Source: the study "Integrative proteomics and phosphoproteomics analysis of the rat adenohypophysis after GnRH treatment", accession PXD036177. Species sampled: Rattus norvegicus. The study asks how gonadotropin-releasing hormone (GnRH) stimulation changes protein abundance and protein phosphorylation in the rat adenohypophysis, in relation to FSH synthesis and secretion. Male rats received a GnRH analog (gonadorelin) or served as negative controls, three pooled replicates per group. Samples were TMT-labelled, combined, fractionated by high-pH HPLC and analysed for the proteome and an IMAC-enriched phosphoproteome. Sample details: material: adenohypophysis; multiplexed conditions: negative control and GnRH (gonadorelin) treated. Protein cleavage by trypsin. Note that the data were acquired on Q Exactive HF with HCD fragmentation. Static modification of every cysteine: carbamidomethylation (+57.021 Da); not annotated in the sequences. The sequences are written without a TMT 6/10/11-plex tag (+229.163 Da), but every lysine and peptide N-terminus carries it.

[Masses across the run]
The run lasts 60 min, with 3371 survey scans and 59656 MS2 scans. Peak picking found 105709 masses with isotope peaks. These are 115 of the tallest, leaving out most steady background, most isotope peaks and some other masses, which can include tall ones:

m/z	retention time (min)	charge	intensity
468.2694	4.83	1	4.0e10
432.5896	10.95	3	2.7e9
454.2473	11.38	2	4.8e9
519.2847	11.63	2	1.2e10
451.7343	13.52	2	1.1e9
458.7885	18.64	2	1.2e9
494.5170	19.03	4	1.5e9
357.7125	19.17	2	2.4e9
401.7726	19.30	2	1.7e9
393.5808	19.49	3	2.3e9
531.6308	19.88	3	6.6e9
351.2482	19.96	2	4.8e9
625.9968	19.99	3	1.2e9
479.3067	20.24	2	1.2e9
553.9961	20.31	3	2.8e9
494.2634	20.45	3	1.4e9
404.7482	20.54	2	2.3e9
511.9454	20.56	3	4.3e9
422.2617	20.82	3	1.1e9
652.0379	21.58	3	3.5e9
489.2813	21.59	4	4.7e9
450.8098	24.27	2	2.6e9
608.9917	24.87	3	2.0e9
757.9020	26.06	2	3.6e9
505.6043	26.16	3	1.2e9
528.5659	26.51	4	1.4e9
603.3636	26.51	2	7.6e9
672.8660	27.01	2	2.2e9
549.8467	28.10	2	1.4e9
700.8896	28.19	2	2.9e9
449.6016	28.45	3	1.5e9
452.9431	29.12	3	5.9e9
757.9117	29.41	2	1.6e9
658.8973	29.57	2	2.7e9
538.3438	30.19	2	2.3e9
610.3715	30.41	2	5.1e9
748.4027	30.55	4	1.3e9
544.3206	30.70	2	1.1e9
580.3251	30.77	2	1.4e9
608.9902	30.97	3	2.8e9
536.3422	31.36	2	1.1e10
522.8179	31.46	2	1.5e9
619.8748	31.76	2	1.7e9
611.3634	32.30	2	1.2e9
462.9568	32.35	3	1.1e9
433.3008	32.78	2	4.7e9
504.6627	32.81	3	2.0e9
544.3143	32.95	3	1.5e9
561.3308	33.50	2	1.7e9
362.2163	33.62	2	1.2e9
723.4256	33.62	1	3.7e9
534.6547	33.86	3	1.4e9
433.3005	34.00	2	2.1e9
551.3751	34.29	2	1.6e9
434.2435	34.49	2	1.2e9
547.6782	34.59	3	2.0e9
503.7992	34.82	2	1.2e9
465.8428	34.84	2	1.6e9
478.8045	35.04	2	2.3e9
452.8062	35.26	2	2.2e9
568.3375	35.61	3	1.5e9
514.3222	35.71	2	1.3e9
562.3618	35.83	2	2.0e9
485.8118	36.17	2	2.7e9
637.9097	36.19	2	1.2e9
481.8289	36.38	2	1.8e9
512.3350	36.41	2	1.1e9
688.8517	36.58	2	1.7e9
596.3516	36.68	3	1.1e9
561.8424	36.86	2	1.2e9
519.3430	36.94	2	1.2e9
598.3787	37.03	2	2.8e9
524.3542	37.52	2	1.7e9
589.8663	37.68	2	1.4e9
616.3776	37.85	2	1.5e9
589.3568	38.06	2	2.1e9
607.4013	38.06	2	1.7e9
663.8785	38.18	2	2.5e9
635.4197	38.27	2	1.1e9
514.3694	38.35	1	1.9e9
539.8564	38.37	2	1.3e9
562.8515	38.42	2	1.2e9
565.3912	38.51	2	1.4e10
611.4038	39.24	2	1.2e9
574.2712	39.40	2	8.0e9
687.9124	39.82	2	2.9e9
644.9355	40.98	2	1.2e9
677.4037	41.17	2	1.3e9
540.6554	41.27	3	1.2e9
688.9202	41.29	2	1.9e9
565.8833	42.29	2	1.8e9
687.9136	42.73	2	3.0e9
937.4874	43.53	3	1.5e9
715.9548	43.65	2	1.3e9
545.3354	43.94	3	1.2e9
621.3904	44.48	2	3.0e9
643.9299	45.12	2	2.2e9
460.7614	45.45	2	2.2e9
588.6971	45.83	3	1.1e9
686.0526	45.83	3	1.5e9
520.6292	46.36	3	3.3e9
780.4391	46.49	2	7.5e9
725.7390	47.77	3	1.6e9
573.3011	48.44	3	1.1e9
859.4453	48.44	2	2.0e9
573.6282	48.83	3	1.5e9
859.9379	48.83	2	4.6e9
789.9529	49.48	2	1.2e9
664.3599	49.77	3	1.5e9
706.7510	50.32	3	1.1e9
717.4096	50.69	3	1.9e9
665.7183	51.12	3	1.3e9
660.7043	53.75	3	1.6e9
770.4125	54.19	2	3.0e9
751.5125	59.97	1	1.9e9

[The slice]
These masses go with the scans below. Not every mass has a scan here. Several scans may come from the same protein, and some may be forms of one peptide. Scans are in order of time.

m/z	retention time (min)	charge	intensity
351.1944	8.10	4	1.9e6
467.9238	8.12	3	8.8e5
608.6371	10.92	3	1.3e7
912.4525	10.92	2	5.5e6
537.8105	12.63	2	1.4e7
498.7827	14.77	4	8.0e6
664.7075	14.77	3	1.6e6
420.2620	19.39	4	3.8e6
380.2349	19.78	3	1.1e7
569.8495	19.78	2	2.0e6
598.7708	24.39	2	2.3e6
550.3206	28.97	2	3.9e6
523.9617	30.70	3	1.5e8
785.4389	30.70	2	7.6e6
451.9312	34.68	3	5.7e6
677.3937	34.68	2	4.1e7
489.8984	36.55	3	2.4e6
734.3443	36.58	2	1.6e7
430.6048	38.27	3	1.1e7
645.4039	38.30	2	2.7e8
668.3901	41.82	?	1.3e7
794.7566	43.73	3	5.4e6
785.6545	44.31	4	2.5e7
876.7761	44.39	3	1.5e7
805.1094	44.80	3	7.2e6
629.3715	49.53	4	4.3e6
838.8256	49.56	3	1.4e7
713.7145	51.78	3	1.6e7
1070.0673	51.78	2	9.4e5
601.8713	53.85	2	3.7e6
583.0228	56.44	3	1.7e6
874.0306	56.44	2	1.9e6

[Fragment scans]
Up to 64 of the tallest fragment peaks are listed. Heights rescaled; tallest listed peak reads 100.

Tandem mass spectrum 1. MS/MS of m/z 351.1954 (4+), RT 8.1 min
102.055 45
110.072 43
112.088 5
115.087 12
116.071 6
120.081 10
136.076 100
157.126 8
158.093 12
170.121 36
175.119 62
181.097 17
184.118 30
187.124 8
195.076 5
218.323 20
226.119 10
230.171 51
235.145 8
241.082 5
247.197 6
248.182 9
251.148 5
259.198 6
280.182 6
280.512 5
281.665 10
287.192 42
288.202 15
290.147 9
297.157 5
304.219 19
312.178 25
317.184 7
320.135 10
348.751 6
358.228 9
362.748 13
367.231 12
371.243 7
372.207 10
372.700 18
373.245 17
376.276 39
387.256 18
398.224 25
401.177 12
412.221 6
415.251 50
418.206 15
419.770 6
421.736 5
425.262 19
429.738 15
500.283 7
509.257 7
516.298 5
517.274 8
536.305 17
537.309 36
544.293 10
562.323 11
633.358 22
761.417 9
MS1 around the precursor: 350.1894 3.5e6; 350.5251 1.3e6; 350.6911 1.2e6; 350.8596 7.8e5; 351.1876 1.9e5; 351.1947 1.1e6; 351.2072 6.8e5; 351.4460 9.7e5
Fragment assignments: {"175.119": "y1 +R", "312.178": "y2 +H", "425.262": "y3 +I", "562.323": "y4 +H", "281.665": "y4++", "633.358": "y5 +A", "317.184": "y5++", "761.417": "y6 +Q", "429.738": "y7++ +P", "287.192": "b1 +G", "415.251": "b2 +Q", "544.293": "b3 +E", "158.093": "y1-NH3", "372.700": "y6-NH3++", "398.224": "b2-NH3", "259.198": "a1", "387.256": "a2", "516.298": "a3", "297.157": "PQA internal", "102.055": "E immonium", "110.072": "H immonium", "112.088": "R-NH3 immonium", "230.171": "cleaved tag"}
ID: GQEPQAHIHR
Reliability: very strong, 99%
From: RCG19966 (Tspyl4, F7EPM0)

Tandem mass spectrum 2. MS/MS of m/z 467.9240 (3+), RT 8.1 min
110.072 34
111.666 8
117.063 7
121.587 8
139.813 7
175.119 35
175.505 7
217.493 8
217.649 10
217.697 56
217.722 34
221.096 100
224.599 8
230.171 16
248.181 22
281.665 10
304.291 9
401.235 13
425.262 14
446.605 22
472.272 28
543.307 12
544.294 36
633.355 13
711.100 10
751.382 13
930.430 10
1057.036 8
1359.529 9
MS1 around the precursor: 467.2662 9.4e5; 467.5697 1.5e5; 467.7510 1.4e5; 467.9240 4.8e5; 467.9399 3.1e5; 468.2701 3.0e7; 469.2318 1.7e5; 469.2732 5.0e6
The same neutral mass as scan 1, at another charge and at about the same time. Shared peaks include scan 1's b3, y1, y3, y4++ and y5.
Fragment assignments: {"175.119": "y1 +R", "425.262": "y3 +IH", "281.665": "y4++ +H", "633.355": "y5 +A", "544.294": "b3 +GQE", "110.072": "H immonium", "230.171": "cleaved tag"}
ID: GQEPQAHIHR
Reliability: very strong, 99%
From: RCG19966 (Tspyl4, F7EPM0)

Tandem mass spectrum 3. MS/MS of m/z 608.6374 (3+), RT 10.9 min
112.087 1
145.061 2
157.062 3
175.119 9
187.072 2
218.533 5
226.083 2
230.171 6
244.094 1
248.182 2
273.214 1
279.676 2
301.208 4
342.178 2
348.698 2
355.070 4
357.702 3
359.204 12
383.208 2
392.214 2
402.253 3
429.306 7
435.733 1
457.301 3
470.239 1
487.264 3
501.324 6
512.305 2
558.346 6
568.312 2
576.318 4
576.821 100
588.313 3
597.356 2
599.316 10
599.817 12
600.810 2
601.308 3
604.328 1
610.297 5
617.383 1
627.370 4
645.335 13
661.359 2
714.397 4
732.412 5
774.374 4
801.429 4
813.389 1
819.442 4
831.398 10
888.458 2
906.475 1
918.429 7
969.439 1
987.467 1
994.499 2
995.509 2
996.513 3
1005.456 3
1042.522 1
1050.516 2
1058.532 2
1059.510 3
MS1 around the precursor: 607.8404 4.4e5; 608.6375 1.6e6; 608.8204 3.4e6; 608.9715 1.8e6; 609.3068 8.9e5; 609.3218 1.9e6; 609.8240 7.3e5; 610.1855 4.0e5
Fragment assignments: {"175.119": "y1 +R", "359.204": "y3 +PS", "487.264": "y4 +Q", "588.313": "y5 +T", "645.335": "y6 +G", "774.374": "y7 +E", "831.398": "y8 +G", "918.429": "y9 +S", "1005.456": "y10 +S", "301.208": "b1 +A", "402.253": "b2 +T", "501.324": "b3 +V", "558.346": "b4 +G", "732.412": "b6 +SS", "819.442": "b7 +S", "906.475": "b8 +S", "342.178": "y3-NH3", "470.239": "y4-NH3", "813.389": "y8-H2O", "627.370": "b5-H2O", "714.397": "b6-H2O", "801.429": "b7-H2O", "888.458": "b8-H2O", "273.214": "a1", "226.083": "GEG-H2O internal", "244.094": "GEG internal", "112.087": "R-NH3 immonium", "230.171": "cleaved tag"}
ID: ATVGSSSSSGEGTQPSR
Reliability: very strong, 99%
From: a variant or close relative of Ubiquilin-1 (Ubqln1, Q9JJP9)

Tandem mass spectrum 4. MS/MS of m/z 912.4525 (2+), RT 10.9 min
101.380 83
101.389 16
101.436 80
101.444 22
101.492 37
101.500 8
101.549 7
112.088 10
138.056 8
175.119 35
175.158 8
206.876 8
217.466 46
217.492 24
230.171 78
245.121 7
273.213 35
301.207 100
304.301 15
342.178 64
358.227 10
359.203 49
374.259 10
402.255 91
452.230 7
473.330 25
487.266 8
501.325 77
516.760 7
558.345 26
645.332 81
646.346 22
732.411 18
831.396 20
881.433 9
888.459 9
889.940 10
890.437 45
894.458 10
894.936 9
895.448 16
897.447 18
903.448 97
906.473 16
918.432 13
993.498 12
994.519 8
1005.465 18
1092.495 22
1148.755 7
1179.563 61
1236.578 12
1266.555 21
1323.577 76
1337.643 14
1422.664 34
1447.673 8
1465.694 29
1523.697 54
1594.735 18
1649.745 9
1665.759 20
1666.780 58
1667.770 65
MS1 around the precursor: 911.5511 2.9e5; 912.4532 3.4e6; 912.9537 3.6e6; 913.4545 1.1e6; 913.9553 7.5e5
The same neutral mass as scan 3, at another charge and at about the same time. Shared peaks include scan 3's b8, y1, y3, y4, y6, y8, y9 and y10.
Fragment assignments: {"175.119": "y1 +R", "359.203": "y3 +PS", "487.266": "y4 +Q", "645.332": "y6 +GT", "831.396": "y8 +GE", "918.432": "y9 +S", "1005.465": "y10 +S", "1092.495": "y11 +S", "1266.555": "y13 +SS", "1323.577": "y14 +G", "1422.664": "y15 +V", "1523.697": "y16 +T", "301.207": "b1 +A", "402.255": "b2 +T", "501.325": "b3 +V", "558.345": "b4 +G", "732.411": "b6 +SS", "906.473": "b8 +SS", "993.498": "b9 +S", "1179.563": "b11 +GE", "1236.578": "b12 +G", "1337.643": "b13 +T", "1465.694": "b14 +Q", "245.121": "y2-NH3", "342.178": "y3-NH3", "888.459": "b8-H2O", "1447.673": "b14-H2O", "273.213": "a1", "374.259": "a2", "473.330": "a3", "903.448": "precursor-H2O++", "112.088": "R-NH3 immonium", "230.171": "cleaved tag"}
ID: ATVGSSSSSGEGTQPSR
Reliability: very strong, 99%
From: a variant or close relative of Ubiquilin-1 (Ubqln1, Q9JJP9)

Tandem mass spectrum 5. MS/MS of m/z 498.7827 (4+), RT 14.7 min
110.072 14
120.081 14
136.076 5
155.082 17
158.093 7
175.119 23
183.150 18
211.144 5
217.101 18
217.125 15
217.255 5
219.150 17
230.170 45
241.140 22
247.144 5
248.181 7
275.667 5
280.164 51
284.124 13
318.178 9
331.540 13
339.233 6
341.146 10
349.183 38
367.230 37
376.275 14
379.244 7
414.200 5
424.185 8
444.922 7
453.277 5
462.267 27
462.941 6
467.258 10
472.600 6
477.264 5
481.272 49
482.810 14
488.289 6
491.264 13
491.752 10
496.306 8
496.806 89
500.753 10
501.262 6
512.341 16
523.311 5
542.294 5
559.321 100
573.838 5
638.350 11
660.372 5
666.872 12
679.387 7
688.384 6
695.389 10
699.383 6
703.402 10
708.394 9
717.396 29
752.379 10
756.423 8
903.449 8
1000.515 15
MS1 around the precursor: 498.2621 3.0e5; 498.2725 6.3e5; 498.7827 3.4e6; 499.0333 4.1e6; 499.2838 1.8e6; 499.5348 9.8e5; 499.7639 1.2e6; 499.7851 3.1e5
Fragment assignments: {"175.119": "y1 +R", "349.183": "y3 +SS", "462.267": "y4 +I", "559.321": "y5 +P", "280.164": "y5++", "660.372": "y6 +T", "717.396": "y7 +G", "903.449": "y9 +GE", "1000.515": "y10 +P", "500.753": "y10++", "679.387": "y11++ +K", "756.423": "y13++ +PG", "367.230": "b1 +H", "481.272": "b2 +N", "241.140": "b2++", "318.178": "b4++ +PG", "496.806": "b5++ +K", "331.540": "b5+++", "573.838": "b7++ +PG", "666.872": "b9++ +EG", "444.922": "b9+++", "158.093": "y1-NH3", "542.294": "y5-NH3", "699.383": "y7-H2O", "491.752": "y10-H2O++", "488.289": "b5-NH3++", "708.394": "b10-H2O++", "339.233": "a1", "453.277": "a2", "155.082": "PG internal", "183.150": "PI-CO internal", "211.144": "PI internal", "284.124": "PGE internal", "341.146": "PGEG internal", "512.341": "PGK internal", "110.072": "H immonium", "230.170": "cleaved tag"}
ID: HNPGKPGEGTPISSR
Reliability: very strong, 99%
From: Zinc finger CCCH-type containing 7B (Zc3h7b, A0ABK0L6W0)

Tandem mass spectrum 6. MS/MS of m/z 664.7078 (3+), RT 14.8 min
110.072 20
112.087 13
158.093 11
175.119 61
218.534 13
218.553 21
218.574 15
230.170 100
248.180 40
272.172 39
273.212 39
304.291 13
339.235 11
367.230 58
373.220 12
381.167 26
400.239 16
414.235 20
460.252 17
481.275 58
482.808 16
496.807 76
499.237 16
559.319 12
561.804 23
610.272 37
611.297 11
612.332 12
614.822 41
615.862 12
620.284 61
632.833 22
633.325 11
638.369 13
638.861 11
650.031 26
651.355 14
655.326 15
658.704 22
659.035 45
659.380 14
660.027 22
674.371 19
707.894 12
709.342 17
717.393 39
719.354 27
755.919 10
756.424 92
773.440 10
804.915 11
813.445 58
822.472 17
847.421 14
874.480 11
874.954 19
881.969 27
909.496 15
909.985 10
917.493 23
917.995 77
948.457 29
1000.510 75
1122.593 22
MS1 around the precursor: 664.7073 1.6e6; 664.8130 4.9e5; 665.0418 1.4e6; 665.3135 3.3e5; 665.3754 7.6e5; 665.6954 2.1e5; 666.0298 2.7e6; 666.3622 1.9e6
The same neutral mass as scan 5, in a different charge state and at about the same time. Recurring here: that scan's b1, b2, b5++, y1, y5, y7, y10 and y13++.
Fragment assignments: {"175.119": "y1 +R", "559.319": "y5", "717.393": "y7 +GT", "1000.510": "y10 +PGE", "707.894": "y12++ +GK", "756.424": "y13++ +P", "813.445": "y14++ +N", "367.230": "b1 +H", "481.275": "b2 +N", "496.807": "b5++ +PGK", "638.369": "b8++ +PGE", "822.472": "b12++", "909.496": "b14++ +SS", "158.093": "y1-NH3", "339.235": "a1", "658.704": "precursor-H2O+++", "659.035": "precursor-NH3+++", "110.072": "H immonium", "112.087": "R-NH3 immonium", "230.170": "cleaved tag"}
ID: HNPGKPGEGTPISSR
Reliability: very strong, 99%
From: Zinc finger CCCH-type containing 7B (Zc3h7b, A0ABK0L6W0)

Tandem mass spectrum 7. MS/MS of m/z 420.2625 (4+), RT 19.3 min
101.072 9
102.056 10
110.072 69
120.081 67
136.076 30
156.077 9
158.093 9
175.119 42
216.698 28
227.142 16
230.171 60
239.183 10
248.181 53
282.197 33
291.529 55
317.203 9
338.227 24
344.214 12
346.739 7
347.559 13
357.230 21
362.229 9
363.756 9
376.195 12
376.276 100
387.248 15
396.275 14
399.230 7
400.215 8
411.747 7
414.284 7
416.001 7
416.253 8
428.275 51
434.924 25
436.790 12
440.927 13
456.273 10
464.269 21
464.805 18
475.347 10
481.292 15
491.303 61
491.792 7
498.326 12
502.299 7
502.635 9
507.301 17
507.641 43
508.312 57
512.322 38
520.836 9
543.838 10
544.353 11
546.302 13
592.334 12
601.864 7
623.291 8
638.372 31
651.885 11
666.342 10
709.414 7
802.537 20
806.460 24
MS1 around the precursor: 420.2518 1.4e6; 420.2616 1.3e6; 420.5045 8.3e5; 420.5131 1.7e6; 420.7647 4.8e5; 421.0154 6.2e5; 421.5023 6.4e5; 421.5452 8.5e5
Fragment assignments: {"376.276": "y1 +K", "491.303": "y2 +D", "638.372": "y3 +F", "709.414": "y4 +A", "806.460": "y5 +P", "436.790": "b3++ +RKE", "291.529": "b3+++", "520.836": "b5++ +PA", "347.559": "b5+++", "651.885": "b7++ +FD", "434.924": "b7+++", "363.756": "b2-NH3++", "428.275": "b3-NH3++", "512.322": "b5-NH3++", "416.001": "precursor-NH3++++", "102.056": "E immonium", "120.081": "F immonium", "230.171": "cleaved tag", "416.253": "precursor-NH3++++ isotope"}
ID: RKEPAFDK
Reliability: very strong, 99%
From: Glycine N-methyltransferase (Gnmt, P13255)

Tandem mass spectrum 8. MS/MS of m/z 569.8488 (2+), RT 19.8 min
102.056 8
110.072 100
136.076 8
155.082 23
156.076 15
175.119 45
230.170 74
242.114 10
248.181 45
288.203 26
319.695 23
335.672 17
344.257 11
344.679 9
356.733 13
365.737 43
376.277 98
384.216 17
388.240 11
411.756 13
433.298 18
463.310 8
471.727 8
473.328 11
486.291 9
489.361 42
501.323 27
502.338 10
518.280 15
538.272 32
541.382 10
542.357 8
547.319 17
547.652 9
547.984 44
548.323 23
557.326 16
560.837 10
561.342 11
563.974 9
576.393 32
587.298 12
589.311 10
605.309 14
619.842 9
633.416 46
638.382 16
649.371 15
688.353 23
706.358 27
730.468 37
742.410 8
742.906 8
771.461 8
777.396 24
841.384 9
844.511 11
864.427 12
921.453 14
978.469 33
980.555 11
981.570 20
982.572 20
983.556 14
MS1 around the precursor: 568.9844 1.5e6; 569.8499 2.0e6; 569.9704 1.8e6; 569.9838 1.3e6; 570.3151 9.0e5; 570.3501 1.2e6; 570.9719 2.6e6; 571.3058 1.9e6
Fragment assignments: {"175.119": "y1 +R", "388.240": "b2 +TG", "501.323": "b3 +L", "638.382": "b4 +H", "319.695": "b4++", "411.756": "b6++ +LA", "473.328": "a3", "110.072": "H immonium", "230.170": "cleaved tag"}
ID: TGLHLAAAR
Reliability: very strong, 98%
From: Ankyrin repeat domain-containing protein 46 (Ankrd46, Q76K24)

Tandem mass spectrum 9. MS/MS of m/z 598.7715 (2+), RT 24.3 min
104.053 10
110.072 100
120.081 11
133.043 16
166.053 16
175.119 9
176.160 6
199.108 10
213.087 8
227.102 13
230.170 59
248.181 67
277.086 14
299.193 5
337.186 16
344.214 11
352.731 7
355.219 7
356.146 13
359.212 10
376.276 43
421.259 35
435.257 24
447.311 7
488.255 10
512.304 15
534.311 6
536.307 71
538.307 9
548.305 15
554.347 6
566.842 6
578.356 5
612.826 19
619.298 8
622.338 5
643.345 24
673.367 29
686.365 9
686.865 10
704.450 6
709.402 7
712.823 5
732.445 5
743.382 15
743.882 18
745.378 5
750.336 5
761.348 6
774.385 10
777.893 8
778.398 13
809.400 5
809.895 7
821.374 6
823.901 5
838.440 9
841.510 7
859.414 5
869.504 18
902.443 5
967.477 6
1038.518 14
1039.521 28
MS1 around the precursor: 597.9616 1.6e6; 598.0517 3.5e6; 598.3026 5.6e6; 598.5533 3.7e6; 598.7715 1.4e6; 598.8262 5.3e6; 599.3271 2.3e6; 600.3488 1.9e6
Fragment assignments: {"166.053": "y1 +M(ox)", "344.214": "b1 +N", "512.304": "b3 +PA", "643.345": "b4 +M", "774.385": "b5 +M", "902.443": "b6 +Q", "277.086": "y2-H2O", "104.053": "M immonium", "230.170": "cleaved tag"}
ID: NPAMMQEM(ox)
Reliability: strong, 85%
From: Ubiquilin-1 (Ubqln1, Q9JJP9)

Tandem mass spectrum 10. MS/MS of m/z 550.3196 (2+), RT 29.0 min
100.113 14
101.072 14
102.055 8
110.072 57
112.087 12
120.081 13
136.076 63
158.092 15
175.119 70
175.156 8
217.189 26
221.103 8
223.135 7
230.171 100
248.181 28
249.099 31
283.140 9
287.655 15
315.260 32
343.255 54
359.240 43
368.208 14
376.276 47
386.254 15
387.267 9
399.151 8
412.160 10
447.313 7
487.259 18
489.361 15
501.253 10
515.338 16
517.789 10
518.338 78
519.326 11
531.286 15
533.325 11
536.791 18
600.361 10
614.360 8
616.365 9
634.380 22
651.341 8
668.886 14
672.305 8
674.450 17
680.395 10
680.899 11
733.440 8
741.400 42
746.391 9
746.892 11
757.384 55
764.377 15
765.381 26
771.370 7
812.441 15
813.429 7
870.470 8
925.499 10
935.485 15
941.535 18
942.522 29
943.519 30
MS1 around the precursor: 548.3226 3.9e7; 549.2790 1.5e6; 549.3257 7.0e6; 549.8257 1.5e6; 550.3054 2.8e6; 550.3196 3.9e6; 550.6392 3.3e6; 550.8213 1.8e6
Fragment assignments: {"175.119": "y1 +R", "359.240": "y3 +AL", "531.286": "y5 +GD", "757.384": "y7 +PE", "343.255": "b1 +L", "741.400": "b5", "812.441": "b6 +A", "158.092": "y1-NH3", "315.260": "a1", "399.151": "PEGD internal", "102.055": "E immonium", "112.087": "R-NH3 immonium", "230.171": "cleaved tag"}
ID: LPEGDALR
Reliability: strong, 95%
From: Lysine-specific demethylase 5B (Kdm5b, A0A0G2K3N6)

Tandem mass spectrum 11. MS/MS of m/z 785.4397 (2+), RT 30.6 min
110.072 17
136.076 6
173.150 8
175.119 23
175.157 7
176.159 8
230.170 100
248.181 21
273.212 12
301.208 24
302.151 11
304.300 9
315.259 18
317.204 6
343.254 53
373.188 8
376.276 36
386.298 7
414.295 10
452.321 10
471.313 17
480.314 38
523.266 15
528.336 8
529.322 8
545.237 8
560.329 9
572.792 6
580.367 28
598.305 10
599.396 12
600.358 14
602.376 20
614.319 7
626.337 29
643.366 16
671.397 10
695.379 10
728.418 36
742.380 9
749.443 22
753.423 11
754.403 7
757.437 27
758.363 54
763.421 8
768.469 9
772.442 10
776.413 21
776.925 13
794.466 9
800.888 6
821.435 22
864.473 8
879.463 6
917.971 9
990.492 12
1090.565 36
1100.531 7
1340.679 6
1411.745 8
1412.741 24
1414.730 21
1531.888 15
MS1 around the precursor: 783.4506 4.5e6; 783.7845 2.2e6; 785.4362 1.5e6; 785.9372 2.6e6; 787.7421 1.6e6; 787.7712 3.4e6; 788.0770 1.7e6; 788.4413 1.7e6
Fragment assignments: {"376.276": "y1 +K", "602.376": "y3 +PE", "749.443": "y4 +F", "864.473": "y5 +D", "1090.565": "y7 +PE", "614.319": "y8++ +H", "343.254": "b1 +L", "480.314": "b2 +H", "821.435": "b5 +PED", "315.259": "a1", "452.321": "a2", "776.925": "precursor-NH3++", "110.072": "H immonium", "230.170": "cleaved tag"}
ID: LHPEDFPEK
Reliability: very strong, 99%
From: NADH dehydrogenase [ubiquinone] 1 subunit C2 (Ndufc2, A6I691)

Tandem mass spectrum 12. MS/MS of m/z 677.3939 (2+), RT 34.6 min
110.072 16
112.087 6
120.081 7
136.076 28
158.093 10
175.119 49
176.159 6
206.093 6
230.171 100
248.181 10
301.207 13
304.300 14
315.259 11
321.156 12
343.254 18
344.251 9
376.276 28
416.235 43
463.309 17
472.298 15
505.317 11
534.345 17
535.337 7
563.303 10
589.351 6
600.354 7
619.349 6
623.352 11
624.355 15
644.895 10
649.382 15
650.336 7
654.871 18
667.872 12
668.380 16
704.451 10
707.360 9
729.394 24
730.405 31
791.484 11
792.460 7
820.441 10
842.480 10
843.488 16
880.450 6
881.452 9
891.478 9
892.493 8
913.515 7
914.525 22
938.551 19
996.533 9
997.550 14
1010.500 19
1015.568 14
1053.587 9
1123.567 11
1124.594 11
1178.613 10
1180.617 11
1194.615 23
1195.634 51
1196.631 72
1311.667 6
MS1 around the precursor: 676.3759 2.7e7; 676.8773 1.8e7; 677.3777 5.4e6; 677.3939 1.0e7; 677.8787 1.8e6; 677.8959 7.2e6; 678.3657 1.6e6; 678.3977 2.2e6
Fragment assignments: {"376.276": "y1 +K", "463.309": "y2 +S", "534.345": "y3 +A", "704.451": "y5 +GI", "791.484": "y6 +S", "938.551": "y7 +F", "1053.587": "y8 +D", "301.207": "b1 +A", "416.235": "b2 +D", "563.303": "b3 +F", "650.336": "b4 +S", "707.360": "b5 +G", "820.441": "b6 +I", "891.478": "b7 +A", "120.081": "F immonium", "230.171": "cleaved tag"}
ID: ADFSGIASK
Reliability: very strong, 99%
From: Serpin B6 (Serpinb6a, A0ABK0LM84)
Likely co-fragmented peptide: LEQEIATYR (2+, m/z 676.38): y1 175.119, b2 472.298, b3 600.354, y5 623.352, b4 729.394, b5 842.480, y7 880.450, b6 913.515

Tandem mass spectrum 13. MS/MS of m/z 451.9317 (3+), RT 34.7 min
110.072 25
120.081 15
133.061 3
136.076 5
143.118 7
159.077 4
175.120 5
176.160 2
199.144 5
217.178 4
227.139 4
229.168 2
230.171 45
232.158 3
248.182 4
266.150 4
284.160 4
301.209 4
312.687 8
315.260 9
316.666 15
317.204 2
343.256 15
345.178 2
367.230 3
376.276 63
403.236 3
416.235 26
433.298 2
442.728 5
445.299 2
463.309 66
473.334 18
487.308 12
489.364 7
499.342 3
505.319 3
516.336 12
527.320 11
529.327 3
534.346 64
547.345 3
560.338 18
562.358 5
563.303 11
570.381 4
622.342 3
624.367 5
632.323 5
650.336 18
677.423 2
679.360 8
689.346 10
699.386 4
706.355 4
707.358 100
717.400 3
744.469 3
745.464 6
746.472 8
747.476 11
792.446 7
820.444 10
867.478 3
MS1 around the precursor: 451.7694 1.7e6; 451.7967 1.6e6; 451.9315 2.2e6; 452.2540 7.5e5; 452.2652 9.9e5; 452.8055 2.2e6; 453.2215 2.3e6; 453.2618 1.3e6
The same neutral mass as scan 12, at another charge and at about the same time. Shared peaks include that scan's b2, b3, b4, b5, b6, y1, y2 and y3.
Fragment assignments: {"376.276": "y1 +K", "463.309": "y2 +S", "232.158": "y2++", "534.346": "y3 +A", "301.209": "b1 +A", "416.235": "b2 +D", "563.303": "b3 +F", "650.336": "b4 +S", "707.358": "b5 +G", "820.444": "b6 +I", "445.299": "y2-H2O", "516.336": "y3-H2O", "632.323": "b4-H2O", "689.346": "b5-H2O", "622.342": "a4", "679.360": "a5", "792.446": "a6", "159.077": "AS internal", "120.081": "F immonium", "230.171": "cleaved tag"}
ID: ADFSGIASK
Reliability: very strong, 99%
From: Serpin B6 (Serpinb6a, A0ABK0LM84)

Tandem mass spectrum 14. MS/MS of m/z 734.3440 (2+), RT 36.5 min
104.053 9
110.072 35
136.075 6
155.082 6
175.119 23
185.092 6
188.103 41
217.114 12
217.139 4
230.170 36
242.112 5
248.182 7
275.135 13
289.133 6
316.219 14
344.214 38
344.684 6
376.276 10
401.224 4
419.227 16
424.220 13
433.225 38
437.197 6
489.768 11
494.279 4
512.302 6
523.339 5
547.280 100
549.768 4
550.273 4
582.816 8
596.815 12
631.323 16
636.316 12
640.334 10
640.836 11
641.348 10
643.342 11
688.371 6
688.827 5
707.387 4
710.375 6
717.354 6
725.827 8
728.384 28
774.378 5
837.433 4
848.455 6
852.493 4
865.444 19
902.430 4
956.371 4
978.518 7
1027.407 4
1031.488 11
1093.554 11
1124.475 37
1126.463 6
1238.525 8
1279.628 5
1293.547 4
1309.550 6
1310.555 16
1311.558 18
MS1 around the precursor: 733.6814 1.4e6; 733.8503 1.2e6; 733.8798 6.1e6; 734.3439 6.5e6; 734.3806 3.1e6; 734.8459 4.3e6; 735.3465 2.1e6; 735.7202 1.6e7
Relative to scan 9, the neutral mass is about 271.15 Da heavier. The peaks in common include that scan's b1, b3, b4, b5 and b6. Moved by the same mass: scan 9's y1 to 437.197 (y3 here).
Fragment assignments: {"175.119": "y1 +R", "437.197": "y3 +MM", "956.371": "y7", "1027.407": "y8 +A", "1124.475": "y9 +P", "344.214": "b1 +N", "512.302": "b3 +PA", "643.342": "b4 +M", "774.378": "b5 +M", "902.430": "b6 +Q", "1031.488": "b7 +E", "1293.547": "b9 +MM", "289.133": "y2-NH3", "316.219": "a1", "725.827": "precursor-NH3++", "104.053": "M immonium", "230.170": "cleaved tag"}
ID: NPAMMQEMMR
Reliability: very strong, 99%
From: Ubiquilin-1 (Ubqln1, Q9JJP9)

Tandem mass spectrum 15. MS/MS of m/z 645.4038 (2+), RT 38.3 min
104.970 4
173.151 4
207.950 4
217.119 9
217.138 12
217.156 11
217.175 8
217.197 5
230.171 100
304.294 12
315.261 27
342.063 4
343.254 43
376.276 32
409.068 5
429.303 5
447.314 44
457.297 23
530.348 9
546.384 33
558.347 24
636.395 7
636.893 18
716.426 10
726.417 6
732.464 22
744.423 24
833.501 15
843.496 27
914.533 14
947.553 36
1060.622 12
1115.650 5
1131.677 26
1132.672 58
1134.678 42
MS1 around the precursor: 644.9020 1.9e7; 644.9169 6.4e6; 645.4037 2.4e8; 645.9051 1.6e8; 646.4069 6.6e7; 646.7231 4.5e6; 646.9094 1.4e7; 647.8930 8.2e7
Fragment assignments: {"376.276": "y1 +K", "447.314": "y2 +A", "546.384": "y3 +V", "732.464": "y4 +W", "833.501": "y5 +T", "947.553": "y6 +N", "343.254": "b1 +I", "457.297": "b2 +N", "558.347": "b3 +T", "744.423": "b4 +W", "843.496": "b5 +V", "914.533": "b6 +A", "726.417": "b4-H2O", "315.261": "a1", "429.303": "a2", "530.348": "a3", "716.426": "a4", "636.395": "precursor-H2O++", "636.893": "precursor-NH3++", "230.171": "cleaved tag"}
ID: INTWVAK
Reliability: very strong, 99%
From: Serpin B6 (Serpinb6a, A0ABK0LM84)

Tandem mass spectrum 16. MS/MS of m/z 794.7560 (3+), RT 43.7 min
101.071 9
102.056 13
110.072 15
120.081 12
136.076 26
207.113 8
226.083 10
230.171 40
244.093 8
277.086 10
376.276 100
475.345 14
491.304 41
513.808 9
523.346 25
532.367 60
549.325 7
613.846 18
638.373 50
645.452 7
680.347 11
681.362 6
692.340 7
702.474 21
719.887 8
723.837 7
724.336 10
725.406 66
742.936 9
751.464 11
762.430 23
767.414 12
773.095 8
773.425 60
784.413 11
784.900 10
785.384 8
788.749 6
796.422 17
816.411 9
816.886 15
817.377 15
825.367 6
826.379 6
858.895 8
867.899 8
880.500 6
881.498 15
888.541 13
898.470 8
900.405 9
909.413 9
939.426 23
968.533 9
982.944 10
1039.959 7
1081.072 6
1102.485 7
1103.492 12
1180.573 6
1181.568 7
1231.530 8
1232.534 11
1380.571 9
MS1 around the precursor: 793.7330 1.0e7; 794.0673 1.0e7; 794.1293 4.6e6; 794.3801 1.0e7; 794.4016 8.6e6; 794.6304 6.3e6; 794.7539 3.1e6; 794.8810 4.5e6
Fragment assignments: {"376.276": "y1 +K", "523.346": "y2 +F", "638.373": "y3 +D", "751.464": "y4 +L", "880.500": "y5 +E", "513.808": "b4++", "549.325": "b5++ +A", "613.846": "b6++ +E", "816.411": "b9++ +M(ox)EE", "773.425": "precursor-CH4SO+++", "788.749": "precursor-H2O+++", "102.056": "E immonium", "120.081": "F immonium", "136.076": "Y immonium", "230.171": "cleaved tag"}
ID: KFYEAEM(ox)EELDFK
Reliability: very strong, 99%
From: Serpin B6 (Serpinb6a, A0ABK0LM84)
Likely co-fragmented peptide: TGYESGDYEM(ox)LGEGLGVK (3+, m/z 793.73): y2 475.345, y3 532.367, y4 645.452, b4 680.347, y5 702.474, y7 888.541, b7 939.426, b9 1231.530

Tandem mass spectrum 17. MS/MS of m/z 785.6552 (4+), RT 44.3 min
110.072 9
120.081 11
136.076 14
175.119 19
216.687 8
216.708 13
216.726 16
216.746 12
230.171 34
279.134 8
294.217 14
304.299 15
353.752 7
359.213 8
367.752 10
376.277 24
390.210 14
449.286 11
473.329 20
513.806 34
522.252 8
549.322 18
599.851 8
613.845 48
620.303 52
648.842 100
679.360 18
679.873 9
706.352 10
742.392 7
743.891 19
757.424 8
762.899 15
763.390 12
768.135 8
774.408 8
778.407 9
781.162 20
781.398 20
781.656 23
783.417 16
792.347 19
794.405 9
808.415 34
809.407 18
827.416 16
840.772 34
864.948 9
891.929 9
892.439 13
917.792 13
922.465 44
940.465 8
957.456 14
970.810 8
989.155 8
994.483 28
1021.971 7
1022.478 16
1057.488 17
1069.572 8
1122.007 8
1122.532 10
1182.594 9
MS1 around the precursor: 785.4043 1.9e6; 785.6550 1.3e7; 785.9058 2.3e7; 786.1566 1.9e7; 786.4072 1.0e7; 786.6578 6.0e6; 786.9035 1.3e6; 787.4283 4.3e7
Relative to scan 16, this peptide measures about 757.35 Da heavier. Shared peaks include scan 16's b4++, b5++ and b6++.
Fragment assignments: {"175.119": "y1 +R", "390.210": "y3 +QS", "620.303": "y5 +TE", "792.347": "y7 +GD", "648.842": "y9++ +FK", "706.352": "y10++ +D", "762.899": "y11++ +L", "827.416": "y12++ +E", "891.929": "y13++ +E", "957.456": "y14++ +M", "1021.971": "y15++ +E", "1057.488": "y16++ +A", "1122.007": "y17++ +E", "294.217": "b1++ +K", "367.752": "b2++ +F", "449.286": "b3++ +Y", "513.806": "b4++ +E", "549.322": "b5++ +A", "613.845": "b6++ +E", "679.360": "b7++ +M", "743.891": "b8++ +E", "808.415": "b9++ +E", "864.948": "b10++ +L", "922.465": "b11++ +D", "783.417": "b13+++ +FK", "840.772": "b15+++ +GD", "989.155": "b19+++", "781.162": "precursor-H2O++++", "781.398": "precursor-NH3++++", "120.081": "F immonium", "136.076": "Y immonium", "230.171": "cleaved tag", "781.656": "precursor-NH3++++ isotope", "892.439": "y13++ isotope", "1022.478": "y15++ isotope"}
ID: KFYEAEMEELDFKGDTEQSR
Reliability: very strong, 99%
From: Serpin B6 (Serpinb6a, A0ABK0LM84)

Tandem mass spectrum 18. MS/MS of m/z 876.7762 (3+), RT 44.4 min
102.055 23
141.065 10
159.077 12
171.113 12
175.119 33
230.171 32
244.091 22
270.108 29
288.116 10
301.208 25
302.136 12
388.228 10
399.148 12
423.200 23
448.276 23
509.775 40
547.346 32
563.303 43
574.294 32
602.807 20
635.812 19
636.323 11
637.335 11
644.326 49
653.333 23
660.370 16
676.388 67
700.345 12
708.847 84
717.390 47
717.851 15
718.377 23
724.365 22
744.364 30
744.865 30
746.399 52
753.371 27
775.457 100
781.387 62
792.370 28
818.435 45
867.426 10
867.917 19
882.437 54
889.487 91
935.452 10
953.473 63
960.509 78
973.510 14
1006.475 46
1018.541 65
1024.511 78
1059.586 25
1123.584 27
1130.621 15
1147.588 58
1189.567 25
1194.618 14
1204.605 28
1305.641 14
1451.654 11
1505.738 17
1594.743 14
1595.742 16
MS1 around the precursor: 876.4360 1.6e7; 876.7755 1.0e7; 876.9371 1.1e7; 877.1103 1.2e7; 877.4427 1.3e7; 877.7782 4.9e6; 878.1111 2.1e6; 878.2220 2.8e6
Fragment assignments: {"175.119": "y1 +R", "423.200": "y3 +TM(ox)", "637.335": "y5 +TI", "724.365": "y6 +S", "781.387": "y7 +G", "882.437": "y8 +T", "953.473": "y9 +A", "1024.511": "y10 +A", "1123.584": "y11 +V", "1194.618": "y12 +A", "301.208": "b1 +A", "448.276": "b2 +F", "547.346": "b3 +V", "676.388": "b4 +E", "775.457": "b5 +V", "1018.541": "b7 +NE", "1147.588": "b8 +E", "1204.605": "b9 +G", "1505.738": "b12 +TEA", "660.370": "y6-CH4SO", "717.390": "y7-CH4SO", "818.435": "y8-CH4SO", "960.509": "y10-CH4SO", "1059.586": "y11-CH4SO", "1130.621": "y12-CH4SO", "653.333": "y13-H2O++", "141.065": "GT-H2O internal", "159.077": "GT internal", "171.113": "AV internal", "244.091": "NE internal", "302.136": "TEA internal", "102.055": "E immonium", "230.171": "cleaved tag"}
ID: AFVEVNEEGTEAVAATGSTITM(ox)R
Reliability: very strong, 99%
From: Serpin B6 (Serpinb6a, A0ABK0LM84)
Likely co-fragmented peptide: AFDNDVDALCNLR (2+, m/z 876.44): b3 563.303, y6 746.399, b5 792.370, b7 1006.475, y10 1189.567, y12 1451.654

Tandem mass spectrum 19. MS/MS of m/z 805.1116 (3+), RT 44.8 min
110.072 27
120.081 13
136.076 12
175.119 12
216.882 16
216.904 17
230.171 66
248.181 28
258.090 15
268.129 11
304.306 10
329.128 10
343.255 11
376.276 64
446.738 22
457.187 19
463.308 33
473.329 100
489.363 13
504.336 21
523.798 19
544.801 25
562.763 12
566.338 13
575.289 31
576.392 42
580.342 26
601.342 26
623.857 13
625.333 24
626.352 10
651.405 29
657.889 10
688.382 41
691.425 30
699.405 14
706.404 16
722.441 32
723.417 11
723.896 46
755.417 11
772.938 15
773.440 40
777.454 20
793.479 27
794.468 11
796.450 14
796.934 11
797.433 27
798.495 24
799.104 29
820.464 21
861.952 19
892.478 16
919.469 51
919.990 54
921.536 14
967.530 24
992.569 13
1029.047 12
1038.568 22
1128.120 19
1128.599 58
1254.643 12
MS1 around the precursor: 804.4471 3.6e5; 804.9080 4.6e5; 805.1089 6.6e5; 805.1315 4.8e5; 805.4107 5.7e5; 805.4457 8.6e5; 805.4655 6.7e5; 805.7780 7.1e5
Fragment assignments: {"376.276": "y1 +K", "463.308": "y2 +S", "576.392": "y3 +L", "691.425": "y4 +D", "820.464": "y5 +E", "967.530": "y6 +F", "1038.568": "y7 +A", "1254.643": "y9 +SE", "575.289": "b3 +ETD", "523.798": "b5++ +KN", "580.342": "b6++ +I", "623.857": "b7++ +S", "688.382": "b8++ +E", "723.896": "b9++ +A", "797.433": "b10++ +F", "861.952": "b11++ +E", "919.469": "b12++ +D", "799.104": "precursor-H2O+++", "120.081": "F immonium", "230.171": "cleaved tag"}
ID: ETDKNISEAFEDLSK
Reliability: very strong, 99%
From: Vacuolar protein-sorting-associated protein 36 (Vps36, P0C0A2)

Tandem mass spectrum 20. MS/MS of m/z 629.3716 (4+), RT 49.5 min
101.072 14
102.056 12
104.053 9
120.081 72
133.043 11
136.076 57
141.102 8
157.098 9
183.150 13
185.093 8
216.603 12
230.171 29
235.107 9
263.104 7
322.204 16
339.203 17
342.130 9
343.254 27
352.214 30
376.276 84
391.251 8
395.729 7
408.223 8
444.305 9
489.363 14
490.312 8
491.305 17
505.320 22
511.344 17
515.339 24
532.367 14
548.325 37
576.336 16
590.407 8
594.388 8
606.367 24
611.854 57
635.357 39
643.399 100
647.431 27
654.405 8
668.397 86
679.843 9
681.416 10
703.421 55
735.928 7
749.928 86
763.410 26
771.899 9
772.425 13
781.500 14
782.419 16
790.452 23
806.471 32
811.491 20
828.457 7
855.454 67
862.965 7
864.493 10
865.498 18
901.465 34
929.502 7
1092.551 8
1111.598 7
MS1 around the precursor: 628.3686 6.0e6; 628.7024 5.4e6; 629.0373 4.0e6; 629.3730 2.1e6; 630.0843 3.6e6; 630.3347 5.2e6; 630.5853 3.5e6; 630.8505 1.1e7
Fragment assignments: {"376.276": "y1 +K", "505.320": "y2 +E", "606.367": "y3 +T", "703.421": "y4 +P", "352.214": "y4++", "790.452": "y5 +S", "395.729": "y5++", "576.336": "b8++", "611.854": "b9++ +A", "668.397": "b10++ +I", "749.928": "b11++ +Y", "806.471": "b12++ +L", "102.056": "E immonium", "136.076": "Y immonium", "230.171": "cleaved tag"}
ID: REPIPSLEAIYLLSPTEK
Reliability: very strong, 99%
From: Syntaxin binding protein 2 (Stxbp2, A0A8I5ZT02)
Likely co-fragmented peptide: IPATCEPIQSVYFFSGDK (4+, m/z 630.08): y2 491.305, b3 511.344, y3 548.325, y4 635.357, b5 772.425, b6 901.465, y7 1092.551, b8 1111.598

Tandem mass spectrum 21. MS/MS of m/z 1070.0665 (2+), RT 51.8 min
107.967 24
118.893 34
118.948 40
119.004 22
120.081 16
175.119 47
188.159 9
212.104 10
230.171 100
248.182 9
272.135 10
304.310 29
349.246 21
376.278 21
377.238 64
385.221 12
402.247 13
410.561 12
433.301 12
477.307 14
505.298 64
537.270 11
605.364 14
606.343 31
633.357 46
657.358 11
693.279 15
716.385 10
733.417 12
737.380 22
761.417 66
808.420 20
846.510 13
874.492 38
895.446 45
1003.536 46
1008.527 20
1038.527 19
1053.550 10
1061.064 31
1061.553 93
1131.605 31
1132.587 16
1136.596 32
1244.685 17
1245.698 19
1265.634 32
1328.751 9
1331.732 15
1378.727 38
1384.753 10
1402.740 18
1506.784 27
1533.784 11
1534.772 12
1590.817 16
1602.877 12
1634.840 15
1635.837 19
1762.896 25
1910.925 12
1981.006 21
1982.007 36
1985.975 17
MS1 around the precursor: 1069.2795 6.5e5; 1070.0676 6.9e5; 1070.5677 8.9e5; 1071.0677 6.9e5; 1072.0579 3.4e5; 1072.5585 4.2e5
Fragment assignments: {"175.119": "y1 +R", "402.247": "y3 +LN", "606.343": "y5 +GF", "737.380": "y6 +M", "808.420": "y7 +A", "895.446": "y8 +S", "1008.527": "y9 +L", "1136.596": "y10 +Q", "1265.634": "y11 +E", "1378.727": "y12 +L", "1506.784": "y13 +Q", "1634.840": "y14 +Q", "1762.896": "y15 +Q", "377.238": "b1 +F", "505.298": "b2 +Q", "633.357": "b3 +Q", "761.417": "b4 +Q", "874.492": "b5 +L", "1003.536": "b6 +E", "1131.605": "b7 +Q", "1244.685": "b8 +L", "1331.732": "b9 +S", "1402.740": "b10 +A", "1533.784": "b11 +M", "1590.817": "b12 +G", "272.135": "y2-NH3", "385.221": "y3-NH3", "1384.753": "b10-H2O", "349.246": "a1", "477.307": "a2", "605.364": "a3", "733.417": "a4", "846.510": "a5", "1061.064": "precursor-H2O++", "1061.553": "precursor-NH3++", "120.081": "F immonium", "230.171": "cleaved tag", "1245.698": "b8 isotope", "1635.837": "y14 isotope"}
ID: FQQQLEQLSAMGFLNR
Reliability: very strong, 99%
From: Ubiquilin-1 (Ubqln1, Q9JJP9)

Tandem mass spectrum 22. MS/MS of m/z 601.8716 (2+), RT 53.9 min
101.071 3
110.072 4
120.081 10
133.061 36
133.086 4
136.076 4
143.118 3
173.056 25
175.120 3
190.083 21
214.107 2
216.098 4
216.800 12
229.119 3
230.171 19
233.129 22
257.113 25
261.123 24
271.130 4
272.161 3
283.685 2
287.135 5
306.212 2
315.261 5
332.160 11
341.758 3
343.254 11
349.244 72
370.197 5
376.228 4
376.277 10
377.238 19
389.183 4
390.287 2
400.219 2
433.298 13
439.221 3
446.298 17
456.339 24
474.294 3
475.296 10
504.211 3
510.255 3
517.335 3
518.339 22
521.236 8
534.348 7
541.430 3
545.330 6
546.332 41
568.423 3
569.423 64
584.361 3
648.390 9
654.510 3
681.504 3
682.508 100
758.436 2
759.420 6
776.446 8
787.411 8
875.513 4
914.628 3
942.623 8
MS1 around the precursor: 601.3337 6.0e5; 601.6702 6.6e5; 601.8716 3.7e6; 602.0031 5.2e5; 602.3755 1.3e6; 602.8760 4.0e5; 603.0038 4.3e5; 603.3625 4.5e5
Fragment assignments: {"133.061": "y1 +N", "190.083": "y2 +G", "261.123": "y3 +A", "521.236": "y5 +PY", "343.254": "b1 +I", "456.339": "b2 +L", "569.423": "b3 +L", "682.508": "b4 +L", "942.623": "b6 +PY", "173.056": "y2-NH3", "504.211": "y5-NH3", "315.261": "a1", "541.430": "a3", "654.510": "a4", "914.628": "a6", "332.160": "PYA internal", "389.183": "PYAG internal", "136.076": "Y immonium", "230.171": "cleaved tag"}
ID: ILLLPYAGN
Reliability: very strong, 99%
From: Serpin B6 (Serpinb6a, A0ABK0LM84)

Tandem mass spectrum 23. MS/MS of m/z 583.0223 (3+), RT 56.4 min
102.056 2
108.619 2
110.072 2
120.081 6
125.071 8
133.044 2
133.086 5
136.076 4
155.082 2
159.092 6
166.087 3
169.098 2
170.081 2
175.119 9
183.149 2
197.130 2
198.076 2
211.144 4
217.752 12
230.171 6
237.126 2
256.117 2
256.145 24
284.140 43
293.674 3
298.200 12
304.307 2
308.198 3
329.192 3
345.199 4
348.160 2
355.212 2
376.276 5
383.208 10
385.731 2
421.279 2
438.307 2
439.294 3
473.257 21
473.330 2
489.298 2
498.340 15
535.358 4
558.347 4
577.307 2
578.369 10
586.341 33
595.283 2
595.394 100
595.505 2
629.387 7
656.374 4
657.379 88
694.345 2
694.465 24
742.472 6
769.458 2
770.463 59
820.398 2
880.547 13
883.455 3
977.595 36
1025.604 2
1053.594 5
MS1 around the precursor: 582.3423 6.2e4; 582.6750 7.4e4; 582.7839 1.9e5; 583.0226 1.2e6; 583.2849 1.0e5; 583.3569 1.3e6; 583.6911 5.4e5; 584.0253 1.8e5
Fragment assignments: {"175.119": "y1 +R", "498.340": "y4 +PLL", "595.394": "y5 +P", "298.200": "y5++", "694.465": "y6 +V", "880.547": "y7 +W", "977.595": "y8 +P", "489.298": "y8++", "345.199": "b1 +D", "473.257": "b2 +Q", "586.341": "b3 +L", "657.379": "b4 +A", "770.463": "b5 +L", "1053.594": "b7 +PW", "578.369": "y5-NH3", "629.387": "y11-NH3++", "558.347": "a3", "742.472": "a5", "1025.604": "a7", "183.149": "LP-CO internal", "197.130": "VP internal", "211.144": "LP internal", "256.145": "PW-CO internal", "284.140": "PW internal", "308.198": "PPL internal", "383.208": "PWV internal", "421.279": "PPLL internal", "159.092": "W immonium", "230.171": "cleaved tag"}
ID: DQLALPWVPPLLR
Reliability: very strong, 99%
From: Coiled-coil domain-containing protein 22 (Ccdc22, P86182)

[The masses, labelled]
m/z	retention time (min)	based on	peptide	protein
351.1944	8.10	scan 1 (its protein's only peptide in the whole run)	GQEPQAHIHR	Tspyl4 (rests on one peptide)
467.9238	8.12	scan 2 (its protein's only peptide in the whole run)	GQEPQAHIHR	Tspyl4 (rests on one peptide)
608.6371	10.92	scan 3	ATVGSSSSSGEGTQPSR	a variant or close relative of Ubqln1
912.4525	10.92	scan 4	ATVGSSSSSGEGTQPSR	a variant or close relative of Ubqln1
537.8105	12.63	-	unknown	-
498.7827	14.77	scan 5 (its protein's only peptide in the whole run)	HNPGKPGEGTPISSR	Zc3h7b (rests on one peptide)
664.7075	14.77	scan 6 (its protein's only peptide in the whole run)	HNPGKPGEGTPISSR	Zc3h7b (rests on one peptide)
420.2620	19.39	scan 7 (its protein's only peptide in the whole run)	RKEPAFDK	Gnmt (rests on one peptide)
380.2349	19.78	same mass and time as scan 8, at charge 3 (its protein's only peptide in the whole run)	TGLHLAAAR	Ankrd46 (rests on one peptide)
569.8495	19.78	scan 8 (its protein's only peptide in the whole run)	TGLHLAAAR	Ankrd46 (rests on one peptide)
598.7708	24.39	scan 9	NPAMMQEM(ox)	Ubqln1
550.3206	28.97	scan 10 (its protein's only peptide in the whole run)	LPEGDALR	Kdm5b (rests on one peptide)
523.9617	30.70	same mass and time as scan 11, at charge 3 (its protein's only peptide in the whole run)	LHPEDFPEK	Ndufc2 (rests on one peptide)
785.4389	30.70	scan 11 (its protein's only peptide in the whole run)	LHPEDFPEK	Ndufc2 (rests on one peptide)
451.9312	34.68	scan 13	ADFSGIASK	Serpinb6a
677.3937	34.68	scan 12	ADFSGIASK	Serpinb6a
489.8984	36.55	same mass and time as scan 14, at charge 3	NPAMMQEMMR	Ubqln1
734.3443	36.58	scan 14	NPAMMQEMMR	Ubqln1
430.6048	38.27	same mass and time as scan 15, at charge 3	INTWVAK	Serpinb6a
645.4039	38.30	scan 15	INTWVAK	Serpinb6a
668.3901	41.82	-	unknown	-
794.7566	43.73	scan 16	KFYEAEM(ox)EELDFK	Serpinb6a
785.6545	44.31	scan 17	KFYEAEMEELDFKGDTEQSR	Serpinb6a
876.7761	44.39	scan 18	AFVEVNEEGTEAVAATGSTITM(ox)R	Serpinb6a
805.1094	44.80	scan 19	ETDKNISEAFEDLSK	Vps36
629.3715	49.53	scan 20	REPIPSLEAIYLLSPTEK	Stxbp2
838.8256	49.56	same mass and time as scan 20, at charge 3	REPIPSLEAIYLLSPTEK	Stxbp2
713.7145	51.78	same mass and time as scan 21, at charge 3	FQQQLEQLSAMGFLNR	Ubqln1
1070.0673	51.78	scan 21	FQQQLEQLSAMGFLNR	Ubqln1
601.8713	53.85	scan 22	ILLLPYAGN	Serpinb6a
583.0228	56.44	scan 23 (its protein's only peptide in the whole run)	DQLALPWVPPLLR	Ccdc22 (rests on one peptide)
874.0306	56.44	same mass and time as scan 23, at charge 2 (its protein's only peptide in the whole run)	DQLALPWVPPLLR	Ccdc22 (rests on one peptide)

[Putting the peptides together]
- Scans 3, 4, 9, 14 and 21: 4 peptides of Ubiquilin-1 (Ubqln1, Q9JJP9) or of its close relatives.
- Scans 12, 13, 15, 16, 17, 18 and 22: 6 peptides of Serpin B6 (Serpinb6a, A0ABK0LM84). These scans cover residues 178-197, 200-206, 284-292, 366-374 and 386-408 of its 443 residues.